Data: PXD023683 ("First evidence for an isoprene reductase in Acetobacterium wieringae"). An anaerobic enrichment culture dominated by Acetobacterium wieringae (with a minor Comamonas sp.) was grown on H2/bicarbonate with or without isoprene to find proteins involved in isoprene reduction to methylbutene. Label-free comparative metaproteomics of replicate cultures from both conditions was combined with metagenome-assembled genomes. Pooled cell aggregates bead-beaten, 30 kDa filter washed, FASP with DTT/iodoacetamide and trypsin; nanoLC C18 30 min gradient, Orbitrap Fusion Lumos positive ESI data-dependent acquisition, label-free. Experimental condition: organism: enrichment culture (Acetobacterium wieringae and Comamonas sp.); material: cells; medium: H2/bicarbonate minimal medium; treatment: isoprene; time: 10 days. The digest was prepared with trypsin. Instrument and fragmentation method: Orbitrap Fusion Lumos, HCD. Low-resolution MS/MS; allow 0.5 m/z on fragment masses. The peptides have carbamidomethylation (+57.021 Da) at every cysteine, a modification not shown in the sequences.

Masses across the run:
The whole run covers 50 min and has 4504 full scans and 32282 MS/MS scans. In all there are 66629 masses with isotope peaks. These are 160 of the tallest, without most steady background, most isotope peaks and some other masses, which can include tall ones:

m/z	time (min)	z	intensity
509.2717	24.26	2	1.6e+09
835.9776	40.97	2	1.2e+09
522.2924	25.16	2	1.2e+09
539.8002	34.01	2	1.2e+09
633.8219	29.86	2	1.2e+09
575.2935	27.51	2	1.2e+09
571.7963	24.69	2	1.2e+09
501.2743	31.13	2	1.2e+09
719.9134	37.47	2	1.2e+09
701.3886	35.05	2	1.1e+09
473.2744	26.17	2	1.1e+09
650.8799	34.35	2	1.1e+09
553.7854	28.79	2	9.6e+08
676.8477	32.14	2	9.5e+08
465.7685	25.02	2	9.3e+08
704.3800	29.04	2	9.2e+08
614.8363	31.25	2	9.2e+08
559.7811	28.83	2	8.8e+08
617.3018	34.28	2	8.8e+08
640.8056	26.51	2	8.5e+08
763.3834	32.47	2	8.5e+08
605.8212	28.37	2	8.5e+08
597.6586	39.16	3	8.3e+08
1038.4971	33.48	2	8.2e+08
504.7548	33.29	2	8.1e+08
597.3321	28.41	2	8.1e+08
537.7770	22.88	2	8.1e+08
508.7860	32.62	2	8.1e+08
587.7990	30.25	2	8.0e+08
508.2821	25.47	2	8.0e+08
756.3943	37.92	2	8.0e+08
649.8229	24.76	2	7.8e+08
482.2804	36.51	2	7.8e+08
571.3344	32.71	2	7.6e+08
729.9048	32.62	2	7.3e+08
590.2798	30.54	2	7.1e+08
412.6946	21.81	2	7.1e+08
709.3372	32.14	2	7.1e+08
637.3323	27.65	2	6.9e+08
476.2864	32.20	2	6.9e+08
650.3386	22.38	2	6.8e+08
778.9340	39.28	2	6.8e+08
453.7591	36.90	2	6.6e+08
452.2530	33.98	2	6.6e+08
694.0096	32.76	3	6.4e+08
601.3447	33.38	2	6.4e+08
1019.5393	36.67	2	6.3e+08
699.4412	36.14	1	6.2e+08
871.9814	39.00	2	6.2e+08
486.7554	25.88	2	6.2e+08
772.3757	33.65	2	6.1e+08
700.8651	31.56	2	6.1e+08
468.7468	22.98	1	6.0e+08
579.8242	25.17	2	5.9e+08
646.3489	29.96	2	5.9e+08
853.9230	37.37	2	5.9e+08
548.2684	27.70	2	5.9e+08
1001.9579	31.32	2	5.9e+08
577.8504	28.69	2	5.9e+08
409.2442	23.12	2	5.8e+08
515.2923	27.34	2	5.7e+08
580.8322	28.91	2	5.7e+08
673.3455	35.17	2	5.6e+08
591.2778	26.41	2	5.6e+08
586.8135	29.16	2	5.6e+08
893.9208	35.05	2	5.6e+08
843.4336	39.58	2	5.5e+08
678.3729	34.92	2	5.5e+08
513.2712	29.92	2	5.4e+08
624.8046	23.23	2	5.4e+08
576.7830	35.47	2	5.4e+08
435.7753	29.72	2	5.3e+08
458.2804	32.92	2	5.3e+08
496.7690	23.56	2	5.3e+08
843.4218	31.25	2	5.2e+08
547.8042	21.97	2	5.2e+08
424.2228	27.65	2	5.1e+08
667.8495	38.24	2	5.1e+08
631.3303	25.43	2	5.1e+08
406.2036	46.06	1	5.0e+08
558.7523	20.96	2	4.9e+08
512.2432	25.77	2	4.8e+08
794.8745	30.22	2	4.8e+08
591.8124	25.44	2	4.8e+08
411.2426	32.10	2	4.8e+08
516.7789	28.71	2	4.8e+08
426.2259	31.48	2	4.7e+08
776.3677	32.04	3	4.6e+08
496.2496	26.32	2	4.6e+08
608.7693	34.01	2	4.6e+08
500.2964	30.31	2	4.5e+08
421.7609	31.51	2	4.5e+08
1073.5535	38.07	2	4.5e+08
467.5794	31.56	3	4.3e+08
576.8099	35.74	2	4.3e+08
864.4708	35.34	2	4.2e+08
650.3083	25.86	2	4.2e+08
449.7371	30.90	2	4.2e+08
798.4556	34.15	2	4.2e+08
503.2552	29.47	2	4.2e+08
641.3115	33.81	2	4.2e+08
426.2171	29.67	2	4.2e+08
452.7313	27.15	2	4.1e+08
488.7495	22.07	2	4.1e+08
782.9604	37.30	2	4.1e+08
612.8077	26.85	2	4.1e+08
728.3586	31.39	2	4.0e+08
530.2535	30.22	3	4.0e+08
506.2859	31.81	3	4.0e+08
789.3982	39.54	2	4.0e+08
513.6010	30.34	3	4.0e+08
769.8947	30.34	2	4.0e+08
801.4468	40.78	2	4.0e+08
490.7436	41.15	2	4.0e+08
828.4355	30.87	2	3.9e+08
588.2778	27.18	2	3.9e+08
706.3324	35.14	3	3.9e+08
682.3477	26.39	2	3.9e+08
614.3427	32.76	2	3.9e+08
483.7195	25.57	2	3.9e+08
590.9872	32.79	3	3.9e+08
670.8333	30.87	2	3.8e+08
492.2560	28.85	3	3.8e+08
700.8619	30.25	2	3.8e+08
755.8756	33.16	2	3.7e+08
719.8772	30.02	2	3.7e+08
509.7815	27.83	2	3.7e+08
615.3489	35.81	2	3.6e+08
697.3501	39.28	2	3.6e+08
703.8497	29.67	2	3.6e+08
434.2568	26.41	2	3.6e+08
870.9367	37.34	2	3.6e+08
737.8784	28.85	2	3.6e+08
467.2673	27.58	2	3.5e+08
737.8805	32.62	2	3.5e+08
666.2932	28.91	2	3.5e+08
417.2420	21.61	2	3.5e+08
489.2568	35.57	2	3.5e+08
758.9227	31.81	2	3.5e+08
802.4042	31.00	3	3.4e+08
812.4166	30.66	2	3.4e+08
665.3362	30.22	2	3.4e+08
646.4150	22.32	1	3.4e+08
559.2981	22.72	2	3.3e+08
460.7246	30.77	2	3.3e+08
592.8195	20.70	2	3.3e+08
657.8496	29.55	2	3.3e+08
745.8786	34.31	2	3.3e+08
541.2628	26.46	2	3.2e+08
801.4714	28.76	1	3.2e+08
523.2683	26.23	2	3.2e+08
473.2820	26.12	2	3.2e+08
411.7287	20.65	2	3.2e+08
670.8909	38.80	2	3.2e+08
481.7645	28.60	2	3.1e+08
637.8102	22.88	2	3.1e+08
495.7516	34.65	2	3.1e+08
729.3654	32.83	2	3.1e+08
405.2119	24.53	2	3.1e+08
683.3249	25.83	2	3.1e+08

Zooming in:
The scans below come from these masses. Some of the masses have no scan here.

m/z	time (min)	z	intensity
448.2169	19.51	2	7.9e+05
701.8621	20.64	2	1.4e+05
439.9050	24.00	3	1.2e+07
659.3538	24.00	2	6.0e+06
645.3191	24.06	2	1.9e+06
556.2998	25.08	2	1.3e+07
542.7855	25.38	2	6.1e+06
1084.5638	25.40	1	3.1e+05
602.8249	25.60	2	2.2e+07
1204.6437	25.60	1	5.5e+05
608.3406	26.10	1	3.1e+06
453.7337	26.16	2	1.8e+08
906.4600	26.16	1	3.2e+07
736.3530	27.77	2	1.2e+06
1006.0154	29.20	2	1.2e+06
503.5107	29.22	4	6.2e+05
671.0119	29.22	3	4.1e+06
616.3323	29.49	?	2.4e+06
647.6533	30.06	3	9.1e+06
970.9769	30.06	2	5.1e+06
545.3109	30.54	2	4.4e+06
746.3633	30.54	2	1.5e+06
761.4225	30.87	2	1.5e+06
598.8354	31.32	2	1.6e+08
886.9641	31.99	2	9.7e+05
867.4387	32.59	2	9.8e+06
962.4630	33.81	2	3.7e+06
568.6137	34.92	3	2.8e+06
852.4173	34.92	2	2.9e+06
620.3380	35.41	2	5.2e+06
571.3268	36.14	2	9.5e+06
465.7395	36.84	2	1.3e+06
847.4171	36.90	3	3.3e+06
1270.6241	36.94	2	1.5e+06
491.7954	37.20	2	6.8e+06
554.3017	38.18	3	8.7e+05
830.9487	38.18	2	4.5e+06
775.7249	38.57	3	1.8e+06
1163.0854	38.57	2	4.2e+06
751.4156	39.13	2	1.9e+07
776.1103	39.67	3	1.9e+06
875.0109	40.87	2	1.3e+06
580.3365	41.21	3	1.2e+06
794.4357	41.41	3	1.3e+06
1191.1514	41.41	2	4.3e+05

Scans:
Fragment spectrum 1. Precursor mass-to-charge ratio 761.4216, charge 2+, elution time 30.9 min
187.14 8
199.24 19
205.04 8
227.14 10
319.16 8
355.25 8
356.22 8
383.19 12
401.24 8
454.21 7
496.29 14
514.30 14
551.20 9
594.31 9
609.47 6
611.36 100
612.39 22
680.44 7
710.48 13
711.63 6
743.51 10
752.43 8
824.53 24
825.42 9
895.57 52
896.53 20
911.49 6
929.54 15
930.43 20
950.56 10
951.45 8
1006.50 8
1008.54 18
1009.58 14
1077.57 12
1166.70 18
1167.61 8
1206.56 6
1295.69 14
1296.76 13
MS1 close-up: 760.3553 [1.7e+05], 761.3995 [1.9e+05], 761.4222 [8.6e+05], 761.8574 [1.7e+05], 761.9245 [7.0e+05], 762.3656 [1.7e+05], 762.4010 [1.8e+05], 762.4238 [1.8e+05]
Top candidate: ILEGTIANVPPQGGR
Posterior probability: 99%
Identified fragments: 199.24 a2; 227.14 b2; 496.29 b5-H2O or y5-H2O; 514.30 y5 or b5; 594.31 y6-NH3; 609.47 b6-H2O; 611.36 y6; 612.39 y6 13C; 680.44 b7-H2O; 710.48 y7; 711.63 y7 13C; 752.43 precursor-H2O++; 824.53 y8; 825.42 y8 13C; 895.57 y9; 896.53 y9 13C; 911.49 b9; 1008.54 y10; 1009.58 y10 13C; 1166.70 y12; 1167.61 y12 13C; 1295.69 y13; 1296.76 y13 13C

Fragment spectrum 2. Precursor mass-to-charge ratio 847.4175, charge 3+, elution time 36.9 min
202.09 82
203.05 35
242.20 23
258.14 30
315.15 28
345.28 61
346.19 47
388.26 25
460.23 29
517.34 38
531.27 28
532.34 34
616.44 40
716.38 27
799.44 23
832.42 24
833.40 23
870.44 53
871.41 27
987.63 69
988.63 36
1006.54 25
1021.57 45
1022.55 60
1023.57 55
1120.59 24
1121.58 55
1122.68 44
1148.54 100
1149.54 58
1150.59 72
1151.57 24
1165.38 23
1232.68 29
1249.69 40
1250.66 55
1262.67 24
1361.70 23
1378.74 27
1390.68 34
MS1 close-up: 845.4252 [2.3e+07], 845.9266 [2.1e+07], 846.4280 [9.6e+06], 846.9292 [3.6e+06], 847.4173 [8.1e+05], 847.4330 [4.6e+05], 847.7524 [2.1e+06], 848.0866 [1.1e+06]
Top candidate: LPGEVSSEAYDLEYGSNIVEIQK
Posterior probability: 90%
Identified fragments: 258.14 y2-NH3; 388.26 y3; 517.34 y4; 616.44 y5; 799.44 b8; 870.44 b9; 987.63 y9; 988.63 y9 13C; 1120.59 a11; 1148.54 b11; 1149.54 b11 13C; 1150.59 y10; 1151.57 y10 13C; 1165.38 y21++; 1262.67 y11-NH3; 1390.68 b13

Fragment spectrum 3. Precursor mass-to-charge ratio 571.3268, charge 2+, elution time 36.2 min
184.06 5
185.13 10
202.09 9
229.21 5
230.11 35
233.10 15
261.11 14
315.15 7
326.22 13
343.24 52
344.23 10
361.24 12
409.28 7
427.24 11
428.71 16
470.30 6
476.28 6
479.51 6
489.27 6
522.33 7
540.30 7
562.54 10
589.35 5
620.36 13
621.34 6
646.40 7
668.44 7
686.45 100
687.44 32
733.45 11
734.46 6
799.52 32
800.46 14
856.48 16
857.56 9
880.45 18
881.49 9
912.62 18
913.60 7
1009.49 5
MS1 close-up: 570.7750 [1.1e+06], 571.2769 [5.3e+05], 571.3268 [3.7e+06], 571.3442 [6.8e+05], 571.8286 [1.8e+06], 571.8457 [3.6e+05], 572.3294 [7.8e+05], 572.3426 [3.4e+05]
Top candidate: NDLLPIDTIK
Posterior probability: 99%
Identified fragments: 202.09 a2; 230.11 b2; 315.15 a3; 326.22 b3-NH3; 343.24 b3; 361.24 y3; 476.28 y4; 562.54 precursor-H2O++; 589.35 y5; 668.44 y6-H2O; 686.45 y6; 687.44 y6 13C; 799.52 y7; 800.46 y7 13C; 912.62 y8; 913.60 y8 13C; 1009.49 y9-H2O

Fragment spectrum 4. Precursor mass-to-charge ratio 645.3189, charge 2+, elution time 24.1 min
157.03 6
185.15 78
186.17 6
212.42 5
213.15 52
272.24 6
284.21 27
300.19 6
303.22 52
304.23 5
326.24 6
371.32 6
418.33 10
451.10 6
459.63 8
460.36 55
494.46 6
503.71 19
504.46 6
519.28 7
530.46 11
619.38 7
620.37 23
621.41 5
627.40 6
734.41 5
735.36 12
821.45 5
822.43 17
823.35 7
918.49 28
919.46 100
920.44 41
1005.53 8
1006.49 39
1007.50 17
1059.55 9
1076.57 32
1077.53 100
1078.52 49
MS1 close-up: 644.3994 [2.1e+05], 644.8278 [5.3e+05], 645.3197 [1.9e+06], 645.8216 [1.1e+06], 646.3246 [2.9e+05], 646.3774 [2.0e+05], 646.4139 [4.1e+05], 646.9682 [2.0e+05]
Top candidate: VIASPSDTTN[Deamidated]AGR
Posterior probability: 98%
Identified fragments: 185.15 a2; 213.15 b2; 284.21 b3; 303.22 y3; 371.32 b4; 418.33 y4; 460.36 y9++; 503.71 y10++; 519.28 y5; 530.46 y11-H2O++; 620.37 y6; 621.41 y6 13C; 735.36 y7; 822.43 y8; 823.35 y8 13C; 919.46 y9; 920.44 y9 13C; 1006.49 y10; 1007.50 y10 13C; 1059.55 y11-H2O; 1077.53 y11; 1078.52 y11 13C

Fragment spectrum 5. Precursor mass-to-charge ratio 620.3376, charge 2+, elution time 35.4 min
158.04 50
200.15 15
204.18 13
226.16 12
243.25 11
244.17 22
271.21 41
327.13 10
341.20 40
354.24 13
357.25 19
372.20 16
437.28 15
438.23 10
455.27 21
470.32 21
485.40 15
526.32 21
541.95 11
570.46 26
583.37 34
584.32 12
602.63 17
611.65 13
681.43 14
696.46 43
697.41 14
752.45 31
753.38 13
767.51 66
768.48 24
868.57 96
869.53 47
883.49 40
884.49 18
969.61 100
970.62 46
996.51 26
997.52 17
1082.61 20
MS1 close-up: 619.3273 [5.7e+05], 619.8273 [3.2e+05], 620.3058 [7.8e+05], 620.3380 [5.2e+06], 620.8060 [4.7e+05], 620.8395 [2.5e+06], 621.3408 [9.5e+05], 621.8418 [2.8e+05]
Top candidate: [Carbamyl]-NLTTALLEHGK
Posterior probability: 90%
Identified fragments: 158.04 b1; 204.18 y2; 243.25 a2; 271.21 b2; 341.20 y3; 354.24 b3-H2O; 372.20 b3; 455.27 b4-H2O; 470.32 y4; 485.40 y9++; 526.32 b5-H2O; 541.95 y10++; 583.37 y5; 584.32 y5 13C; 611.65 precursor-H2O++; 696.46 y6; 697.41 y6 13C; 752.45 b7-H2O; 753.38 b7-H2O 13C; 767.51 y7; 768.48 y7 13C; 868.57 y8; 869.53 y8 13C; 969.61 y9; 970.62 y9 13C; 1082.61 y10

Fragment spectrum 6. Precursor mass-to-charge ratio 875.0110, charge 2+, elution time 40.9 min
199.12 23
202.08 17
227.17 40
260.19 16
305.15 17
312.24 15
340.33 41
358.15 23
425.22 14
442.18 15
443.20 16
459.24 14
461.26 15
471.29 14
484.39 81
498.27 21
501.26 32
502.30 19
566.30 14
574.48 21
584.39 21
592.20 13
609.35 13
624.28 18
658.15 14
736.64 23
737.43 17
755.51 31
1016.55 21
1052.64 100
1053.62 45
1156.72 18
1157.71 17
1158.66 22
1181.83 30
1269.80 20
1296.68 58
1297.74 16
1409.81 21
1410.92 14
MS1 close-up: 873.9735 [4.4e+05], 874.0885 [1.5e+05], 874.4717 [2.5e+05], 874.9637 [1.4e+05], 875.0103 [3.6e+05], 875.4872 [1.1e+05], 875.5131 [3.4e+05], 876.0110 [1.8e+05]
Top candidate: LLLLDEPTVGVDPVLR
Posterior probability: 90%
Identified fragments: 199.12 a2; 227.17 b2; 312.24 a3; 340.33 b3; 484.39 y4; 755.51 y7; 1052.64 y10; 1053.62 y10 13C; 1181.83 y11; 1296.68 y12; 1297.74 y12 13C; 1409.81 y13; 1410.92 y13 13C

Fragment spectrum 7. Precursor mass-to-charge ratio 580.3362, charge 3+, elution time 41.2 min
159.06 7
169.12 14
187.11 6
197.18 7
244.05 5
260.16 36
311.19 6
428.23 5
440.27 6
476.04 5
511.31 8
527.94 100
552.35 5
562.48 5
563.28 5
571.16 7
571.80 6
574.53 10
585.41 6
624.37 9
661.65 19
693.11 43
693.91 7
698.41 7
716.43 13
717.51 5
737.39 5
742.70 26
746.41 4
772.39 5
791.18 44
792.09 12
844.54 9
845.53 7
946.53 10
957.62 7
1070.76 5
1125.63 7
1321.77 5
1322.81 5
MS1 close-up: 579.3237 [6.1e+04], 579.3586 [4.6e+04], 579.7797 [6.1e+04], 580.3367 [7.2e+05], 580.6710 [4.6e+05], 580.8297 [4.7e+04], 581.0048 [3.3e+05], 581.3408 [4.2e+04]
Top candidate: GTPVNEALIKDILDIK
Posterior probability: 99%
Identified fragments: 159.06 b2; 169.12 b4-H2O++; 260.16 y2; 527.94 y14+++; 562.48 y10-H2O++; 574.53 precursor-H2O+++; 693.11 y12++; 698.41 y6-H2O; 716.43 y6; 717.51 y6 13C; 742.70 y13++; 791.18 y14++; 844.54 y7; 957.62 y8; 1070.76 y9

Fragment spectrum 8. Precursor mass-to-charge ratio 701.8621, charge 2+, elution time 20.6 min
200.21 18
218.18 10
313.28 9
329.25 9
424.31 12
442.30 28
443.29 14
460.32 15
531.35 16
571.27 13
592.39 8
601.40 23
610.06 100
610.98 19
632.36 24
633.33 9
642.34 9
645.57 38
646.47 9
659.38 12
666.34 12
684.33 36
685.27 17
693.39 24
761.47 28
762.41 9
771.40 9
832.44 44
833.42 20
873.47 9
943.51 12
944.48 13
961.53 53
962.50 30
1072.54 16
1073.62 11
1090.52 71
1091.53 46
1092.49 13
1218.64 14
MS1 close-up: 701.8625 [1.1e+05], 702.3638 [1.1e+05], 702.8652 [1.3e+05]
Top candidate: LAKEEAETANQAK
Posterior probability: 99%
Identified fragments: 200.21 y2-H2O; 218.18 y2; 313.28 b3; 329.25 y3-NH3; 424.31 b4-H2O; 442.30 b4; 460.32 y4; 531.35 y5; 571.27 b5; 610.06 y11++; 632.36 y6; 633.33 y6 13C; 642.34 b6; 645.57 y12++; 761.47 y7; 762.41 y7 13C; 771.40 b7; 832.44 y8; 833.42 y8 13C; 943.51 b9; 944.48 y9-NH3; 961.53 y9; 962.50 y9 13C; 1072.54 y10-H2O; 1073.62 y10-H2O 13C; 1090.52 y10; 1091.53 y10 13C; 1218.64 y11

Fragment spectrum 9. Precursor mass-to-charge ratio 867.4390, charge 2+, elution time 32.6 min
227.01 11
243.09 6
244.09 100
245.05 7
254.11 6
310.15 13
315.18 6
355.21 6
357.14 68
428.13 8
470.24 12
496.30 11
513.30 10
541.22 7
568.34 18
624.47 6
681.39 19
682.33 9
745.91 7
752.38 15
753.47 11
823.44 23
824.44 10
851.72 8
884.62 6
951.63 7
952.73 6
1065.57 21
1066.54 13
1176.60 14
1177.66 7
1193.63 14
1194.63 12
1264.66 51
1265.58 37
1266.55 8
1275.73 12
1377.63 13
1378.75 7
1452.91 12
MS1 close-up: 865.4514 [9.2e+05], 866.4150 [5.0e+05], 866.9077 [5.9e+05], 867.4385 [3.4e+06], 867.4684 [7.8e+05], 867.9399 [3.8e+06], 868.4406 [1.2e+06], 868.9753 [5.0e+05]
Top candidate: DQLLAQNQAALEEYK
Posterior probability: 99%
Identified fragments: 227.01 b2-NH3; 244.09 b2; 310.15 y2; 357.14 b3; 470.24 b4; 513.30 a5; 541.22 b5; 568.34 y4; 681.39 y5; 682.33 y5 13C; 745.91 y13++; 752.38 y6; 823.44 y7; 824.44 y7 13C; 951.63 y8; 1065.57 y9; 1066.54 y9 13C; 1176.60 y10-NH3; 1177.66 y10-NH3 13C; 1193.63 y10; 1194.63 y10 13C; 1264.66 y11; 1265.58 y11 13C; 1377.63 y12; 1378.75 y12 13C

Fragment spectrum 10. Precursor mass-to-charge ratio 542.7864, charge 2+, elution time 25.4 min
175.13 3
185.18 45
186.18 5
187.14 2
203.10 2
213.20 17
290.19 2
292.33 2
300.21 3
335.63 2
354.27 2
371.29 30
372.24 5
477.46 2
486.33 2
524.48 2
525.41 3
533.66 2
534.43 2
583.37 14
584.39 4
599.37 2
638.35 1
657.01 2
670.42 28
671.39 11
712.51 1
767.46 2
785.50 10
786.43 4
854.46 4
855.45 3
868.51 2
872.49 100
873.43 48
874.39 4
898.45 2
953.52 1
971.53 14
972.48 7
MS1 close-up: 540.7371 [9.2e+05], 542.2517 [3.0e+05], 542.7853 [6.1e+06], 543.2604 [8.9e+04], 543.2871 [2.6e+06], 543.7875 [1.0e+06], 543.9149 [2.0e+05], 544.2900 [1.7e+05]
Top candidate: IVSDSPDPVR
Posterior probability: 99%
Identified fragments: 175.13 y1; 185.18 a2; 213.20 b2; 300.21 b3; 371.29 y3; 372.24 y3 13C; 477.46 y9-H2O++; 486.33 y4; 583.37 y5; 584.39 y5 13C; 599.37 b6; 670.42 y6; 671.39 y6 13C; 767.46 y7-H2O; 785.50 y7; 786.43 y7 13C; 854.46 y8-H2O; 872.49 y8; 873.43 y8 13C; 953.52 y9-H2O; 971.53 y9; 972.48 y9 13C

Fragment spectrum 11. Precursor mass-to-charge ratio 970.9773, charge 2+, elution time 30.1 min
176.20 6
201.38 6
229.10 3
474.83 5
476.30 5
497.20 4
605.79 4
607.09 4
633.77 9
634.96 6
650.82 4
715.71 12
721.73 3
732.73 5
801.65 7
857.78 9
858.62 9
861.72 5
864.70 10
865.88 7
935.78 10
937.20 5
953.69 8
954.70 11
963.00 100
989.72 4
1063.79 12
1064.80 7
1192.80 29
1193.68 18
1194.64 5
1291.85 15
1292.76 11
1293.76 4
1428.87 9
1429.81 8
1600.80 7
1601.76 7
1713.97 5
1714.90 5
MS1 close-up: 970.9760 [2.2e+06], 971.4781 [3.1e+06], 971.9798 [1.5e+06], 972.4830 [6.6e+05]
Top candidate: QVLGDHVEQAGSFVSPDR
Posterior probability: 90%
Identified fragments: 721.73 a7; 732.73 b7-NH3; 857.78 y16++; 861.72 b8-NH3; 864.70 y8; 865.88 y8 13C; 935.78 y9; 989.72 b9-NH3; 1063.79 y10; 1064.80 y10 13C; 1192.80 y11; 1193.68 y11 13C; 1291.85 y12; 1292.76 y12 13C; 1428.87 y13; 1429.81 y13 13C; 1600.80 y15; 1601.76 y15 13C; 1713.97 y16; 1714.90 y16 13C

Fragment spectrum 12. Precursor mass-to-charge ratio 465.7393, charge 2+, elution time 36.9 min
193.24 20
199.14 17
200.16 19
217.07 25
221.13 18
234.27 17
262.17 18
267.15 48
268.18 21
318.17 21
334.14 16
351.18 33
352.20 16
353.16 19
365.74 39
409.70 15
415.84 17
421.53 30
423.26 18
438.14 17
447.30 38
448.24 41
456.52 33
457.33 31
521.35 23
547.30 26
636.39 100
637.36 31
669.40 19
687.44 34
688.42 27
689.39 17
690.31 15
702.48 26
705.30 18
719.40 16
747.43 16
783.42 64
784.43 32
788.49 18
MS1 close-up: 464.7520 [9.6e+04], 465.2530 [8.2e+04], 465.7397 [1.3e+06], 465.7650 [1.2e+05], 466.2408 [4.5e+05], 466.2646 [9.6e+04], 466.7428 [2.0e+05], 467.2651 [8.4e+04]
Top candidate: FFDGLGFK
Posterior probability: 95%
Identified fragments: 267.15 a2; 351.18 y3; 456.52 precursor-H2O++; 521.35 y5; 636.39 y6; 783.42 y7

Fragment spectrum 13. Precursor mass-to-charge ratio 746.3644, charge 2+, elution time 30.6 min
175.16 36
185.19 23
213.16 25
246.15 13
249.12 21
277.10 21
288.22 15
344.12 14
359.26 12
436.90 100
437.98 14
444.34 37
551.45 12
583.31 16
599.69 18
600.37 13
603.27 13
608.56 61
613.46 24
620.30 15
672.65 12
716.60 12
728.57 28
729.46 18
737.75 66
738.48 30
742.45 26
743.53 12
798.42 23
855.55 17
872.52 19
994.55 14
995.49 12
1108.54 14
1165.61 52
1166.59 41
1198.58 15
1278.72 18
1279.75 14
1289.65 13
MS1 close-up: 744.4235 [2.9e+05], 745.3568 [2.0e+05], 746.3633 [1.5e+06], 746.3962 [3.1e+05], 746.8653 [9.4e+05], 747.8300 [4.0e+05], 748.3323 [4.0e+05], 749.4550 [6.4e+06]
Top candidate: FENNDLEADRLR
Posterior probability: 99%
Identified fragments: 175.16 y1; 249.12 a2; 277.10 b2; 288.22 y2; 436.90 y7++; 444.34 y3; 551.45 y9++; 603.27 b5-NH3; 608.56 y10++; 613.46 y5-NH3; 620.30 b5; 737.75 precursor-H2O++; 742.45 y6-NH3; 743.53 y6-NH3 13C; 855.55 y7-NH3; 872.52 y7; 1198.58 y10-NH3; 1289.65 a11

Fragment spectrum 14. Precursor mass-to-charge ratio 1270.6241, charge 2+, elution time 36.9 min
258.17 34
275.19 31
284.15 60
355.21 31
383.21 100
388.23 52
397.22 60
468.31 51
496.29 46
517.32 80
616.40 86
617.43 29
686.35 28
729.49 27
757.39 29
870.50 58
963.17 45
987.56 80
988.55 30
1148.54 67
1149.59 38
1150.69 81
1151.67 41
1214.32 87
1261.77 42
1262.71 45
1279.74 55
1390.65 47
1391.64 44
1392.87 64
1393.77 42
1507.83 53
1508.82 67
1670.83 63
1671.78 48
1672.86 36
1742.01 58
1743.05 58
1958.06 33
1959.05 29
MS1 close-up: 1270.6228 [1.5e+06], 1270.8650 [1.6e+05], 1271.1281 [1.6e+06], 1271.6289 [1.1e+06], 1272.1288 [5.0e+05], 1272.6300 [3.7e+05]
Same neutral mass as scan 2, at another charge and at about the same time. The peaks in common include that scan's b9, b11, b13, y3, y4, y5, y9 and y10.
Top candidate: LPGEVSSEAYDLEYGSNIVEIQK
Posterior probability: 99%
Identified fragments: 258.17 y2-NH3; 275.19 y2; 388.23 y3; 397.22 b4; 468.31 a5; 496.29 b5; 517.32 y4; 616.40 y5; 617.43 y5 13C; 729.49 y6; 870.50 b9; 987.56 y9; 988.55 y9 13C; 1148.54 b11; 1149.59 b11 13C; 1150.69 y10; 1151.67 y10 13C; 1214.32 y22++; 1261.77 precursor-H2O++; 1279.74 y11; 1390.65 b13; 1391.64 b13 13C; 1392.87 y12; 1393.77 y12 13C; 1507.83 y13; 1670.83 y14; 1671.78 y14 13C; 1742.01 y15; 1743.05 y15 13C; 1958.06 y17; 1959.05 y17 13C

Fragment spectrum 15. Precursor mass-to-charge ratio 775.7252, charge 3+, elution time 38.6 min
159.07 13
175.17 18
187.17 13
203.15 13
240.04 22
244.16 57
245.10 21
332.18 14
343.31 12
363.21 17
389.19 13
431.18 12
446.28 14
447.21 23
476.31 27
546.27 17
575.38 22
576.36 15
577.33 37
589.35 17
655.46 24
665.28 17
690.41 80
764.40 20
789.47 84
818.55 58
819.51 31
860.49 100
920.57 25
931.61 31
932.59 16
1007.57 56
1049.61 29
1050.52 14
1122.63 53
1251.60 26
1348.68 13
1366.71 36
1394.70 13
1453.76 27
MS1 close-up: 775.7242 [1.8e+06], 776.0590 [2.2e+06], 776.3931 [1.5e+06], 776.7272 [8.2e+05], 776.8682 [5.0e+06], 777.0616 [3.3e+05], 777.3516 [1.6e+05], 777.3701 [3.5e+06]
Top candidate: ASVYSVNEDDSNLIYAQLVPK
Posterior probability: 90%
Identified fragments: 159.07 b2; 240.04 b3-H2O; 244.16 y2; 343.31 y3; 575.38 b11-H2O++; 589.35 b6-H2O; 655.46 y6; 818.55 y7; 819.51 y7 13C; 931.61 y8; 932.59 y8 13C; 1394.70 b13

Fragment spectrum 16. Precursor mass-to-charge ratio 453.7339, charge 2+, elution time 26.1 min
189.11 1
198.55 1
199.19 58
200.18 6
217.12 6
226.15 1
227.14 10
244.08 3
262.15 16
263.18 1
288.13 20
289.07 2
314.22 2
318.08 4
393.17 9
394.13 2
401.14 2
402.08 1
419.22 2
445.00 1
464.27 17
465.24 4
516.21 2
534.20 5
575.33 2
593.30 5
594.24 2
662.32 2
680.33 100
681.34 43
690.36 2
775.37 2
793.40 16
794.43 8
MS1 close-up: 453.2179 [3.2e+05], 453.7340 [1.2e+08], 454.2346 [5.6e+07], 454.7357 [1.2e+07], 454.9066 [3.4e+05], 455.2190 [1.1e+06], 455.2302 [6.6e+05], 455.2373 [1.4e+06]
Top candidate: LISEAMDK
Posterior probability: 99%
Identified fragments: 199.19 a2; 227.14 b2; 244.08 y2-H2O; 262.15 y2; 288.13 y5-H2O++; 314.22 b3; 393.17 y3; 394.13 y3 13C; 464.27 y4; 465.24 y4 13C; 575.33 y5-H2O; 593.30 y5; 594.24 y5 13C; 662.32 y6-H2O; 680.33 y6; 681.34 y6 13C; 775.37 y7-H2O; 793.40 y7; 794.43 y7 13C

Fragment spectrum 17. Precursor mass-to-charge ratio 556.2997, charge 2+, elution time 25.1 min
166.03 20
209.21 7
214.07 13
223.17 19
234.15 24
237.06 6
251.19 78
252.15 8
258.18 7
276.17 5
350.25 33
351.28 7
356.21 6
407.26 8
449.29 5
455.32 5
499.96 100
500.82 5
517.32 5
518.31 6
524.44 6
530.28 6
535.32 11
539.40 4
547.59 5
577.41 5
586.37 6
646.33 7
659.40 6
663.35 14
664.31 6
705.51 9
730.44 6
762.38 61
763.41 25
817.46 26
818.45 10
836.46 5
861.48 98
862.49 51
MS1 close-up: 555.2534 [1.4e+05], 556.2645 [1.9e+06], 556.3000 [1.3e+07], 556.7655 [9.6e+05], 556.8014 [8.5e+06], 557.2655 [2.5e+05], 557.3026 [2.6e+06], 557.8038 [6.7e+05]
Top candidate: LHVVQQMEK
Posterior probability: 99%
Identified fragments: 223.17 a2; 234.15 b2-NH3; 251.19 b2; 258.18 y2-H2O; 276.17 y2; 350.25 b3; 351.28 b3 13C; 407.26 y3; 449.29 b4; 499.96 y8++; 517.32 y4-H2O; 518.31 y4-NH3; 535.32 y4; 577.41 b5; 646.33 y5-NH3; 663.35 y5; 664.31 y5 13C; 705.51 b6; 762.38 y6; 763.41 y6 13C; 836.46 b7; 861.48 y7; 862.49 y7 13C

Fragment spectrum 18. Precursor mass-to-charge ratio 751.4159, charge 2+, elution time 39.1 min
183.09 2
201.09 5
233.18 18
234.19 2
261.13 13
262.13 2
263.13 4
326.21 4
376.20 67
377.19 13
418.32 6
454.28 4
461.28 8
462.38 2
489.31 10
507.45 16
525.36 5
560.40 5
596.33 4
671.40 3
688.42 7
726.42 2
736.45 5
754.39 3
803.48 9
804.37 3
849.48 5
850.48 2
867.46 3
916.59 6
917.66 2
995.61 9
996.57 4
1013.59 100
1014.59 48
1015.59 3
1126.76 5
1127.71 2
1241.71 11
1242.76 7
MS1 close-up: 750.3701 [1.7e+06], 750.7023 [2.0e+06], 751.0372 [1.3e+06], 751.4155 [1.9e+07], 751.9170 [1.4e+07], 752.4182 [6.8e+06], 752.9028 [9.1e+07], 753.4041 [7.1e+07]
Top candidate: LFDIPLDQAAGTLK
Posterior probability: 99%
Identified fragments: 233.18 a2; 261.13 b2; 376.20 b3; 377.19 b3 13C; 418.32 y4; 461.28 a4; 489.31 y5 or b4; 507.45 y10++; 560.40 y6; 688.42 y7; 803.48 y8; 804.37 y8 13C; 916.59 y9; 917.66 y9 13C; 995.61 b9-H2O or y10-H2O; 1013.59 y10; 1014.59 y10 13C; 1126.76 y11; 1127.71 y11 13C; 1241.71 y12

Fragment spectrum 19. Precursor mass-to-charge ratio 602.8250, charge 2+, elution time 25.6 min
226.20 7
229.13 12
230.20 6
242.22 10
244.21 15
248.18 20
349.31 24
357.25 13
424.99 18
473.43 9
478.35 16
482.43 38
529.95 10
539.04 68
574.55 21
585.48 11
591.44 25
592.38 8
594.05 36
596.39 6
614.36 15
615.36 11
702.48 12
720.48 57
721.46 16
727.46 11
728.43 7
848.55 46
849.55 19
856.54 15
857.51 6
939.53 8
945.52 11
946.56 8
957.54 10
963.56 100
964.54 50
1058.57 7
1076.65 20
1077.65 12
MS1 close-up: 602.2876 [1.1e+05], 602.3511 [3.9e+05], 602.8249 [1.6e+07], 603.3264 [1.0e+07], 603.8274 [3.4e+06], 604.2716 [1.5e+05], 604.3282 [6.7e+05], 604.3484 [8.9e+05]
Top candidate: GAIDKELETTK
Posterior probability: 99%
Identified fragments: 242.22 b3; 248.18 y2; 349.31 y3; 357.25 b4; 424.99 y7++; 473.43 y8-H2O++; 478.35 y4; 482.43 y8++; 529.95 b10++ or y9-H2O++; 539.04 y9++; 574.55 y10++; 591.44 y5; 592.38 y5 13C; 594.05 precursor-H2O++; 596.39 b6-H2O; 614.36 b6; 702.48 y6-H2O; 720.48 y6; 721.46 y6 13C; 727.46 b7; 848.55 y7; 849.55 y7 13C; 856.54 b8; 857.51 b8 13C; 939.53 b9-H2O; 945.52 y8-H2O; 957.54 b9; 963.56 y8; 964.54 y8 13C; 1058.57 b10; 1076.65 y9; 1077.65 y9 13C

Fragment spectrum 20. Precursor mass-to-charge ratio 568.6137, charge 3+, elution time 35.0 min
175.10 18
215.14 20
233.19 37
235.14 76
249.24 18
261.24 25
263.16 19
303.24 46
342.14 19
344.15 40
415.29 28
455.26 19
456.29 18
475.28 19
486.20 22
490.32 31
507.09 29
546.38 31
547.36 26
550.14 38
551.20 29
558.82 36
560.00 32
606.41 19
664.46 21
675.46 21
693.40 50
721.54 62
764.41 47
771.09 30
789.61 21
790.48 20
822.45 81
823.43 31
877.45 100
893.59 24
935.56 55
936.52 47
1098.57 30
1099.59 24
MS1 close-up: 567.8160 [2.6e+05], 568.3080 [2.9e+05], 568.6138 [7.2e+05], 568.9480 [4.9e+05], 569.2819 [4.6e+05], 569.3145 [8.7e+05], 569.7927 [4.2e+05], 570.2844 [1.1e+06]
Top candidate: YVDDLYIEFGADKR
Posterior probability: 99%
Identified fragments: 175.10 y1; 235.14 a2; 263.16 b2; 303.24 y2; 475.28 b4-H2O or y12-H2O+++; 546.38 y5; 550.14 y9++; 606.41 y10++ or b5; 675.46 y6-H2O; 693.40 y6; 721.54 y12++; 771.09 y13++; 822.45 y7; 823.43 y7 13C; 935.56 y8; 1098.57 y9; 1099.59 y9 13C

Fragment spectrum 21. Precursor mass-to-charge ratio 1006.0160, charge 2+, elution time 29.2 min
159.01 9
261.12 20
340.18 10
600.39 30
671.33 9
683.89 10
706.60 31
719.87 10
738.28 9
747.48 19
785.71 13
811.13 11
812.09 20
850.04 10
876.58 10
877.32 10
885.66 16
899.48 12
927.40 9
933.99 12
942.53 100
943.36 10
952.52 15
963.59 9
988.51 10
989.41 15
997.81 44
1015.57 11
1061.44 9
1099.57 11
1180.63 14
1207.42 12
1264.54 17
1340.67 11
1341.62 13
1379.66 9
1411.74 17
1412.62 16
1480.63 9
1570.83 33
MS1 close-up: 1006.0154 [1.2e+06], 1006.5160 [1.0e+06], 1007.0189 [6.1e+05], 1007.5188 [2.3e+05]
Top candidate: KIENFDHLTQNAPEINK
Posterior probability: 99%
Identified fragments: 261.12 y2; 600.39 y5; 671.33 y6; 706.60 b12++; 747.48 b6; 812.09 y14-H2O++; 885.66 y15++; 1264.54 y11; 1340.67 b11; 1379.66 y12; 1411.74 b12; 1412.62 b12 13C

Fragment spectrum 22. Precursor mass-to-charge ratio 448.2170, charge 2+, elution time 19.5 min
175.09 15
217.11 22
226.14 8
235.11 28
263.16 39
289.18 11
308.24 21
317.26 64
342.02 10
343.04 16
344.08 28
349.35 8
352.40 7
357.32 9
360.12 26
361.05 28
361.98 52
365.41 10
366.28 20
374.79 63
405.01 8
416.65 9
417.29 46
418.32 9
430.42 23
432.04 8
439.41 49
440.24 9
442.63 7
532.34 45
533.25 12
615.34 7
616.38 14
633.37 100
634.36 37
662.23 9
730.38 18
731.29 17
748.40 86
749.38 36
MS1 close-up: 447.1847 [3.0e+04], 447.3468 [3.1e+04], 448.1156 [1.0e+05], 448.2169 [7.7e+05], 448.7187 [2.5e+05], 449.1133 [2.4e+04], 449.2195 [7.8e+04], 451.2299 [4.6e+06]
Top candidate: FDTDKNR
Posterior probability: 99%
Identified fragments: 175.09 y1; 235.11 a2; 263.16 b2; 289.18 y2; 317.26 y5++; 374.79 y6++; 417.29 y3; 418.32 y3 13C; 439.41 precursor-H2O++; 532.34 y4; 533.25 y4 13C; 615.34 y5-H2O; 616.38 y5-NH3; 633.37 y5; 634.36 y5 13C; 730.38 y6-H2O; 748.40 y6; 749.38 y6 13C

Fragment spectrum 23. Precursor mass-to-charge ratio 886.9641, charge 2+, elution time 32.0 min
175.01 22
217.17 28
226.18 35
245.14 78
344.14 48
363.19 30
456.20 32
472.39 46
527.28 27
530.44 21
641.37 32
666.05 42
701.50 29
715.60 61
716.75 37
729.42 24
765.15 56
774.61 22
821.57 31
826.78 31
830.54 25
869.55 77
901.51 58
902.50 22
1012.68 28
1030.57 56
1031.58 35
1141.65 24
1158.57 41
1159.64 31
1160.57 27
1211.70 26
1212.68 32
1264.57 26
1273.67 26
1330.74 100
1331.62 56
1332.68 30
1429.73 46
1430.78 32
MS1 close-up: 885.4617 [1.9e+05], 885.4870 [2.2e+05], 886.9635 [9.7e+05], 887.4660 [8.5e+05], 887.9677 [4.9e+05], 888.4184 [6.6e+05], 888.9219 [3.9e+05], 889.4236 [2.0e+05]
Top candidate: MLVVGDKEAEGGDLALR
Posterior probability: 99%
Identified fragments: 175.01 y1; 217.17 a2; 245.14 b2; 344.14 b3; 472.39 y4; 666.05 y13++; 701.50 y7; 715.60 y14++; 765.15 y15++; 821.57 y16++; 830.54 y8; 901.51 y9; 902.50 y9 13C; 1030.57 y10; 1031.58 y10 13C; 1141.65 y11-NH3; 1158.57 y11; 1159.64 y11 13C; 1273.67 y12; 1330.74 y13; 1331.62 y13 13C; 1429.73 y14; 1430.78 y14 13C

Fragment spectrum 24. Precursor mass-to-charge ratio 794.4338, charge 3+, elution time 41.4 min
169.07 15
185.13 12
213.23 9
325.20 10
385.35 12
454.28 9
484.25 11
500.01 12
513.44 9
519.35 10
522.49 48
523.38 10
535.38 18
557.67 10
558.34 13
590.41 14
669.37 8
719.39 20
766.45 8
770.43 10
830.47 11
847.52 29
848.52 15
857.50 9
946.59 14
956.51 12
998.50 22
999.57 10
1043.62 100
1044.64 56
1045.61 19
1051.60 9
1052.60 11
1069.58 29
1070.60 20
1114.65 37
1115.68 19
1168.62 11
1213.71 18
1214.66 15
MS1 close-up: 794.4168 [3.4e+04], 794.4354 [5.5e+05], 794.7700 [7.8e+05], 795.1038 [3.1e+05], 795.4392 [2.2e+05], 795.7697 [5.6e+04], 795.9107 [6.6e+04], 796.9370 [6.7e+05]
Top candidate: IVDGVNATLDAVVAPVQEASATLK
Posterior probability: 99%
Identified fragments: 185.13 a2; 213.23 b2; 385.35 b4; 484.25 b5; 519.35 y5; 522.49 y10++; 535.38 b11++; 590.41 y6; 669.37 b7; 719.39 y7; 770.43 b8; 830.47 y8-NH3; 847.52 y8; 848.52 y8 13C; 946.59 y9; 998.50 b10; 999.57 b10 13C; 1043.62 y10; 1044.64 y10 13C; 1051.60 b11-H2O; 1052.60 b11-NH3 or b22-H2O++; 1069.58 b11; 1070.60 b11 13C; 1114.65 y11; 1115.68 y11 13C; 1168.62 b12; 1213.71 y12; 1214.66 y12 13C

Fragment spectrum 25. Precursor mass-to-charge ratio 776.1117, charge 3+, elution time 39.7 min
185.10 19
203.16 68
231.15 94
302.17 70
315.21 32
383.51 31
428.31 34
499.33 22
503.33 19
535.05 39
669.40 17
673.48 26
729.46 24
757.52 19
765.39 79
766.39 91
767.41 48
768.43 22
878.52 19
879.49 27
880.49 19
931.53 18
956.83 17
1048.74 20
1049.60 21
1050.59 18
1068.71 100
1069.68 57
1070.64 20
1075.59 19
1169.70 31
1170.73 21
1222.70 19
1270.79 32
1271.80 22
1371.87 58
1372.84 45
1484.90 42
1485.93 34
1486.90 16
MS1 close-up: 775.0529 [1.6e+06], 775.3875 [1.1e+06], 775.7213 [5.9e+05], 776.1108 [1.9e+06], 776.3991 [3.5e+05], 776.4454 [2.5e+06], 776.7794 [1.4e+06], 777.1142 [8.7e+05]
Top candidate: TEAISNLIITTTPNAIAVLDKK
Posterior probability: 99%
Identified fragments: 203.16 a2; 231.15 b2; 302.17 b3; 503.33 y4; 535.05 y10++; 669.40 b13-H2O++; 673.48 y6; 729.46 b7; 956.83 y18++; 1048.74 y20++; 1068.71 y10; 1069.68 y10 13C; 1169.70 y11; 1170.73 y11 13C; 1270.79 y12; 1271.80 y12 13C; 1371.87 y13; 1372.84 y13 13C; 1484.90 y14; 1485.93 y14 13C

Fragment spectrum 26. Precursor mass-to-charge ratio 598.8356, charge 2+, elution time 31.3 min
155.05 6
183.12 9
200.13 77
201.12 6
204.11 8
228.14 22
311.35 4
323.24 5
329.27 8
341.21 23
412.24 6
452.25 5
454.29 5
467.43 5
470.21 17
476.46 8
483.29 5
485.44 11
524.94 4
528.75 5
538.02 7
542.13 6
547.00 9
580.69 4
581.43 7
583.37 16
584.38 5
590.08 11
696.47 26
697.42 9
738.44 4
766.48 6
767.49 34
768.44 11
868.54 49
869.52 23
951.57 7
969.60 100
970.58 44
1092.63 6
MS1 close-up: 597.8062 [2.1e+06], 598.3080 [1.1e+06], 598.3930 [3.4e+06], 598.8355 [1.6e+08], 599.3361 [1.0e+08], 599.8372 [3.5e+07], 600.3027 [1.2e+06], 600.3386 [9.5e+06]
Compared with scan 5, this peptide measures about 43.00 Da lighter. The peaks in common include that scan's y3, y4, y5, y6, y7, y8, y9 and y9++. Moved by the same mass: scan 5's b2 to 228.14, b3 to 329.27.
Top candidate: NLTTALLEHGK
Posterior probability: 99%
Identified fragments: 200.13 a2; 204.11 y2; 228.14 b2; 311.35 b3-H2O; 323.24 y3-H2O; 329.27 b3; 341.21 y3; 412.24 b4-H2O; 452.25 y4-H2O; 470.21 y4; 476.46 y9-H2O++; 483.29 b5-H2O; 485.44 y9++; 583.37 y5; 584.38 y5 13C; 590.08 precursor-H2O++; 696.47 y6; 697.42 y6 13C; 767.49 y7; 768.44 y7 13C; 868.54 y8; 869.52 y8 13C; 951.57 y9-H2O; 969.60 y9; 970.58 y9 13C

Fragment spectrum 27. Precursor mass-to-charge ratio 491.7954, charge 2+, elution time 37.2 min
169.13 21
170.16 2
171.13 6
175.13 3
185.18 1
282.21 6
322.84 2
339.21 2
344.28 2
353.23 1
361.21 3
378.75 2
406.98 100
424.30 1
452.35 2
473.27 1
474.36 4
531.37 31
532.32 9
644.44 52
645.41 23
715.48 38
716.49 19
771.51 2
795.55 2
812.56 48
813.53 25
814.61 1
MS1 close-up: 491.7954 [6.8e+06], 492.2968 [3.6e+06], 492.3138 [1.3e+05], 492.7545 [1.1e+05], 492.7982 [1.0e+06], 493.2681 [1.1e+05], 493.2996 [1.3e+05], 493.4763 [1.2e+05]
Top candidate: AVPALGLWR
Posterior probability: 99%
Identified fragments: 171.13 b2; 175.13 y1; 339.21 b4; 361.21 y2; 406.98 y7++; 452.35 b5; 474.36 y3; 531.37 y4; 532.32 y4 13C; 644.44 y5; 645.41 y5 13C; 715.48 y6; 716.49 y6 13C; 812.56 y7; 813.53 y7 13C

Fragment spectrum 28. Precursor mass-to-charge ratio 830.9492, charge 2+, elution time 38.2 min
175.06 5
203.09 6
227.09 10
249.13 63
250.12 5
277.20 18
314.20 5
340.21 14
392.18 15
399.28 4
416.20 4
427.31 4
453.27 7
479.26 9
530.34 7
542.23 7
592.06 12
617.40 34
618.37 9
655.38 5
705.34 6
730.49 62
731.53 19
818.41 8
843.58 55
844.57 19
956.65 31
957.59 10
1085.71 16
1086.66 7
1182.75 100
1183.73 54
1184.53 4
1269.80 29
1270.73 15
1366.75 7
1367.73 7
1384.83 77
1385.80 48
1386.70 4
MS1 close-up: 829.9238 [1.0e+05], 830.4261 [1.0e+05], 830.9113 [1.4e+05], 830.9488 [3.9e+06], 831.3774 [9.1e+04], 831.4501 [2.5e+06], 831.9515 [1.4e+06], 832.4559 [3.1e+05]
Top candidate: YIDSPELIISNAGLR
Posterior probability: 99%
Identified fragments: 175.06 y1; 249.13 a2; 277.20 b2; 392.18 b3; 399.28 y4-NH3; 416.20 y4; 479.26 b4; 530.34 y5; 592.06 y11++; 617.40 y6; 618.37 y6 13C; 705.34 b6; 730.49 y7; 731.53 y7 13C; 818.41 b7; 843.58 y8; 844.57 y8 13C; 956.65 y9; 957.59 y9 13C; 1085.71 y10; 1086.66 y10 13C; 1182.75 y11; 1183.73 y11 13C; 1269.80 y12; 1270.73 y12 13C; 1366.75 y13-H2O; 1384.83 y13; 1385.80 y13 13C

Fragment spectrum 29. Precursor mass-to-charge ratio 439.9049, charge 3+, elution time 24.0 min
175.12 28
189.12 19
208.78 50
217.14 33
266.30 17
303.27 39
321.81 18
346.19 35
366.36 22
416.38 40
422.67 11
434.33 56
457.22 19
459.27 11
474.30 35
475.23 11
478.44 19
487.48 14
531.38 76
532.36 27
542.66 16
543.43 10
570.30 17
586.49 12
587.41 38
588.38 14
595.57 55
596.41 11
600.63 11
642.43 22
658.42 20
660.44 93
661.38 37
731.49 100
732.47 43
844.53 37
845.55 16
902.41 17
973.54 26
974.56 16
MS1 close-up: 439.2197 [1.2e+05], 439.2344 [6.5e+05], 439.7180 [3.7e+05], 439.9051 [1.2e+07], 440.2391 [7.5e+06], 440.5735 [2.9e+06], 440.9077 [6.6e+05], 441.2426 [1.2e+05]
Top candidate: KSEELAEDIKR
Posterior probability: 99%
Identified fragments: 175.12 y1; 208.78 y3++; 266.30 y4++; 303.27 y2; 366.36 y6++; 416.38 y3; 422.67 y7++; 434.33 precursor-H2O+++; 457.22 b4-NH3; 474.30 b4; 475.23 b4 13C; 478.44 y8-H2O++; 487.48 y8++; 531.38 y4; 532.36 y4 13C; 570.30 b5-NH3; 586.49 y10-H2O++; 587.41 b5; 588.38 b5 13C; 595.57 y10++; 642.43 y5-H2O; 658.42 b6; 660.44 y5; 661.38 y5 13C; 731.49 y6; 732.47 y6 13C; 844.53 y7; 845.55 y7 13C; 902.41 b8; 973.54 y8; 974.56 y8 13C

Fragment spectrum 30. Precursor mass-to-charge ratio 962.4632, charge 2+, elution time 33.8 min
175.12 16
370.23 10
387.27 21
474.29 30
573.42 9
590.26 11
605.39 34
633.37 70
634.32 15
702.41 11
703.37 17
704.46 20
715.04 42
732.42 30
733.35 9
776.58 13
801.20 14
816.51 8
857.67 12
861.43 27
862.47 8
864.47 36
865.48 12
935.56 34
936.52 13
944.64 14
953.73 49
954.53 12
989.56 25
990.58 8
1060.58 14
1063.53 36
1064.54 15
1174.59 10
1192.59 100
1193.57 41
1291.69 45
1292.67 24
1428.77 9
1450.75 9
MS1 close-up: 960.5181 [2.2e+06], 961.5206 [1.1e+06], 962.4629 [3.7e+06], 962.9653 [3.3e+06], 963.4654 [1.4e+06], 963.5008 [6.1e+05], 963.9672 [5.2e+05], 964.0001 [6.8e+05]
Compared with scan 11, this peptide measures about 17.03 Da lighter. Shared peaks include that scan's y8, y9, y10, y11, y12, y13 and y16++.
Top candidate: [Gln->pyro-Glu]-QVLGDHVEQAGSFVSPDR
Posterior probability: 99%
Identified fragments: 175.12 y1; 370.23 y3-NH3; 387.27 y3; 474.29 y4; 573.42 y5; 605.39 a6; 633.37 b6; 634.32 b6 13C; 702.41 y6-H2O; 703.37 y6-NH3; 704.46 a7; 715.04 y13++; 732.42 b7; 733.35 b7 13C; 801.20 y15++; 857.67 y16++; 861.43 b8; 862.47 b8 13C; 864.47 y8; 865.48 y8 13C; 935.56 y9; 936.52 y9 13C; 953.73 precursor-H2O++; 989.56 b9; 990.58 b9 13C; 1060.58 b10; 1063.53 y10; 1064.54 y10 13C; 1174.59 y11-H2O; 1192.59 y11; 1193.57 y11 13C; 1291.69 y12; 1292.67 y12 13C; 1428.77 y13; 1450.75 b14

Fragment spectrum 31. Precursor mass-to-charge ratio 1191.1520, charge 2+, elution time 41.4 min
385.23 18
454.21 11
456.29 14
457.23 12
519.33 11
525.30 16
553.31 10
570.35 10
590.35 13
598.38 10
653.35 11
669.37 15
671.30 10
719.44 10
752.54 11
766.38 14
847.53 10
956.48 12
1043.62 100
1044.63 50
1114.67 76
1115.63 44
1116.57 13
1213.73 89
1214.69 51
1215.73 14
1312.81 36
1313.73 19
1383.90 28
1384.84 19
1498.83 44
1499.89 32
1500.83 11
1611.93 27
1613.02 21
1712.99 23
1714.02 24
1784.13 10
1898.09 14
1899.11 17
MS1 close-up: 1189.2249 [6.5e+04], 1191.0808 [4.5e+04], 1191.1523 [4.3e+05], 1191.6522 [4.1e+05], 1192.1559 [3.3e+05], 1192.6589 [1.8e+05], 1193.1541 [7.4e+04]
Same neutral mass as scan 24, in a different charge state and at about the same time. Shared peaks include that scan's b7, y5, y6, y7, y8, y10, y11 and y12.
Top candidate: IVDGVNATLDAVVAPVQEASATLK
Posterior probability: 99%
Identified fragments: 385.23 b4; 456.29 a5; 519.33 y5; 570.35 a6; 590.35 y6; 598.38 b6; 669.37 b7; 719.44 y7; 752.54 b8-H2O; 847.53 y8; 1043.62 y10; 1044.63 y10 13C; 1114.67 y11; 1115.63 y11 13C; 1213.73 y12; 1214.69 y12 13C; 1312.81 y13; 1313.73 y13 13C; 1383.90 y14; 1384.84 y14 13C; 1498.83 y15; 1499.89 y15 13C; 1611.93 y16; 1613.02 y16 13C; 1712.99 y17; 1714.02 y17 13C; 1784.13 y18; 1898.09 y19; 1899.11 y19 13C

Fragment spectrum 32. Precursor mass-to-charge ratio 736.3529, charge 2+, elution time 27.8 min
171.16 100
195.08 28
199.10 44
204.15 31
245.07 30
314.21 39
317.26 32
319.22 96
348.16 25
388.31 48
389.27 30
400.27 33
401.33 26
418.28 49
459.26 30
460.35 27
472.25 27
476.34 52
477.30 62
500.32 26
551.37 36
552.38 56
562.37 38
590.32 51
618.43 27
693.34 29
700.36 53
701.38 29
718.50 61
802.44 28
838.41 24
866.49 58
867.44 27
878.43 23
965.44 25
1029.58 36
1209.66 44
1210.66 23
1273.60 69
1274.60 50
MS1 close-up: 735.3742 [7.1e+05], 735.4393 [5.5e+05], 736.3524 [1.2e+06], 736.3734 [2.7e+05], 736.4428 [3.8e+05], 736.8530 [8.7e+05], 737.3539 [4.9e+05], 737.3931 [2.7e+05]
Top candidate: VVDEYTM[Oxidation]TVVDGK
Posterior probability: 99%
Identified fragments: 171.16 a2; 199.10 b2; 204.15 y2; 314.21 b3; 319.22 y3; 400.27 y4-H2O; 418.28 y4; 500.32 y5-NH3; 618.43 y6; 866.49 y8; 867.44 y8 13C; 1029.58 y9; 1273.60 y11; 1274.60 y11 13C

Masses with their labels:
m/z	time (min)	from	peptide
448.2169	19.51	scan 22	FDTDKNR
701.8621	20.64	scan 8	LAKEEAETANQAK
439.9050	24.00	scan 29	KSEELAEDIKR
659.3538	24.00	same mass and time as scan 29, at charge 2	KSEELAEDIKR
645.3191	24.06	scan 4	VIASPSDTTN[Deamidated]AGR
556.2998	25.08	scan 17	LHVVQQMEK
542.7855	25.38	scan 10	IVSDSPDPVR
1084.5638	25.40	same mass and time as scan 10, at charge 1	IVSDSPDPVR
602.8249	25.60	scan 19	GAIDKELETTK
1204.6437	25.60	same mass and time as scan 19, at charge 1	GAIDKELETTK
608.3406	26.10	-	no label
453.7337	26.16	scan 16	LISEAMDK
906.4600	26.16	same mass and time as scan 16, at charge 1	LISEAMDK
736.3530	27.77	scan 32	VVDEYTM[Oxidation]TVVDGK
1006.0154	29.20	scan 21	KIENFDHLTQNAPEINK
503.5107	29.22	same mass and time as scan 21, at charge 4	KIENFDHLTQNAPEINK
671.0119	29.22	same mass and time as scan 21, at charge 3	KIENFDHLTQNAPEINK
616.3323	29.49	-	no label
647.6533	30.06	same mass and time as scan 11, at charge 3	QVLGDHVEQAGSFVSPDR
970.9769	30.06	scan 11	QVLGDHVEQAGSFVSPDR
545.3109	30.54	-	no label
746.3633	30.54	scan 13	FENNDLEADRLR
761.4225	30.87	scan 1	ILEGTIANVPPQGGR
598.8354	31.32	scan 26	NLTTALLEHGK
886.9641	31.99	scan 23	MLVVGDKEAEGGDLALR
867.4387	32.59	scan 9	DQLLAQNQAALEEYK
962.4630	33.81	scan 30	[Gln->pyro-Glu]-QVLGDHVEQAGSFVSPDR
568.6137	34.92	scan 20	YVDDLYIEFGADKR
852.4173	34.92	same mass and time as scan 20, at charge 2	YVDDLYIEFGADKR
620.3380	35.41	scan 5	[Carbamyl]-NLTTALLEHGK
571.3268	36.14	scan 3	NDLLPIDTIK
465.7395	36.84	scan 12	FFDGLGFK
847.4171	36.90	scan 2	LPGEVSSEAYDLEYGSNIVEIQK
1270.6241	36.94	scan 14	LPGEVSSEAYDLEYGSNIVEIQK
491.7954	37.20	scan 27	AVPALGLWR
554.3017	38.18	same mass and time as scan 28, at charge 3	YIDSPELIISNAGLR
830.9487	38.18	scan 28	YIDSPELIISNAGLR
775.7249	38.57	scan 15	ASVYSVNEDDSNLIYAQLVPK
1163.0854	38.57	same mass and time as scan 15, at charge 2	ASVYSVNEDDSNLIYAQLVPK
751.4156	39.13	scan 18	LFDIPLDQAAGTLK
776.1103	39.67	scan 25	TEAISNLIITTTPNAIAVLDKK
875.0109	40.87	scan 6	LLLLDEPTVGVDPVLR
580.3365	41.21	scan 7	GTPVNEALIKDILDIK
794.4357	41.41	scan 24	IVDGVNATLDAVVAPVQEASATLK
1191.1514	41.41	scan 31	IVDGVNATLDAVVAPVQEASATLK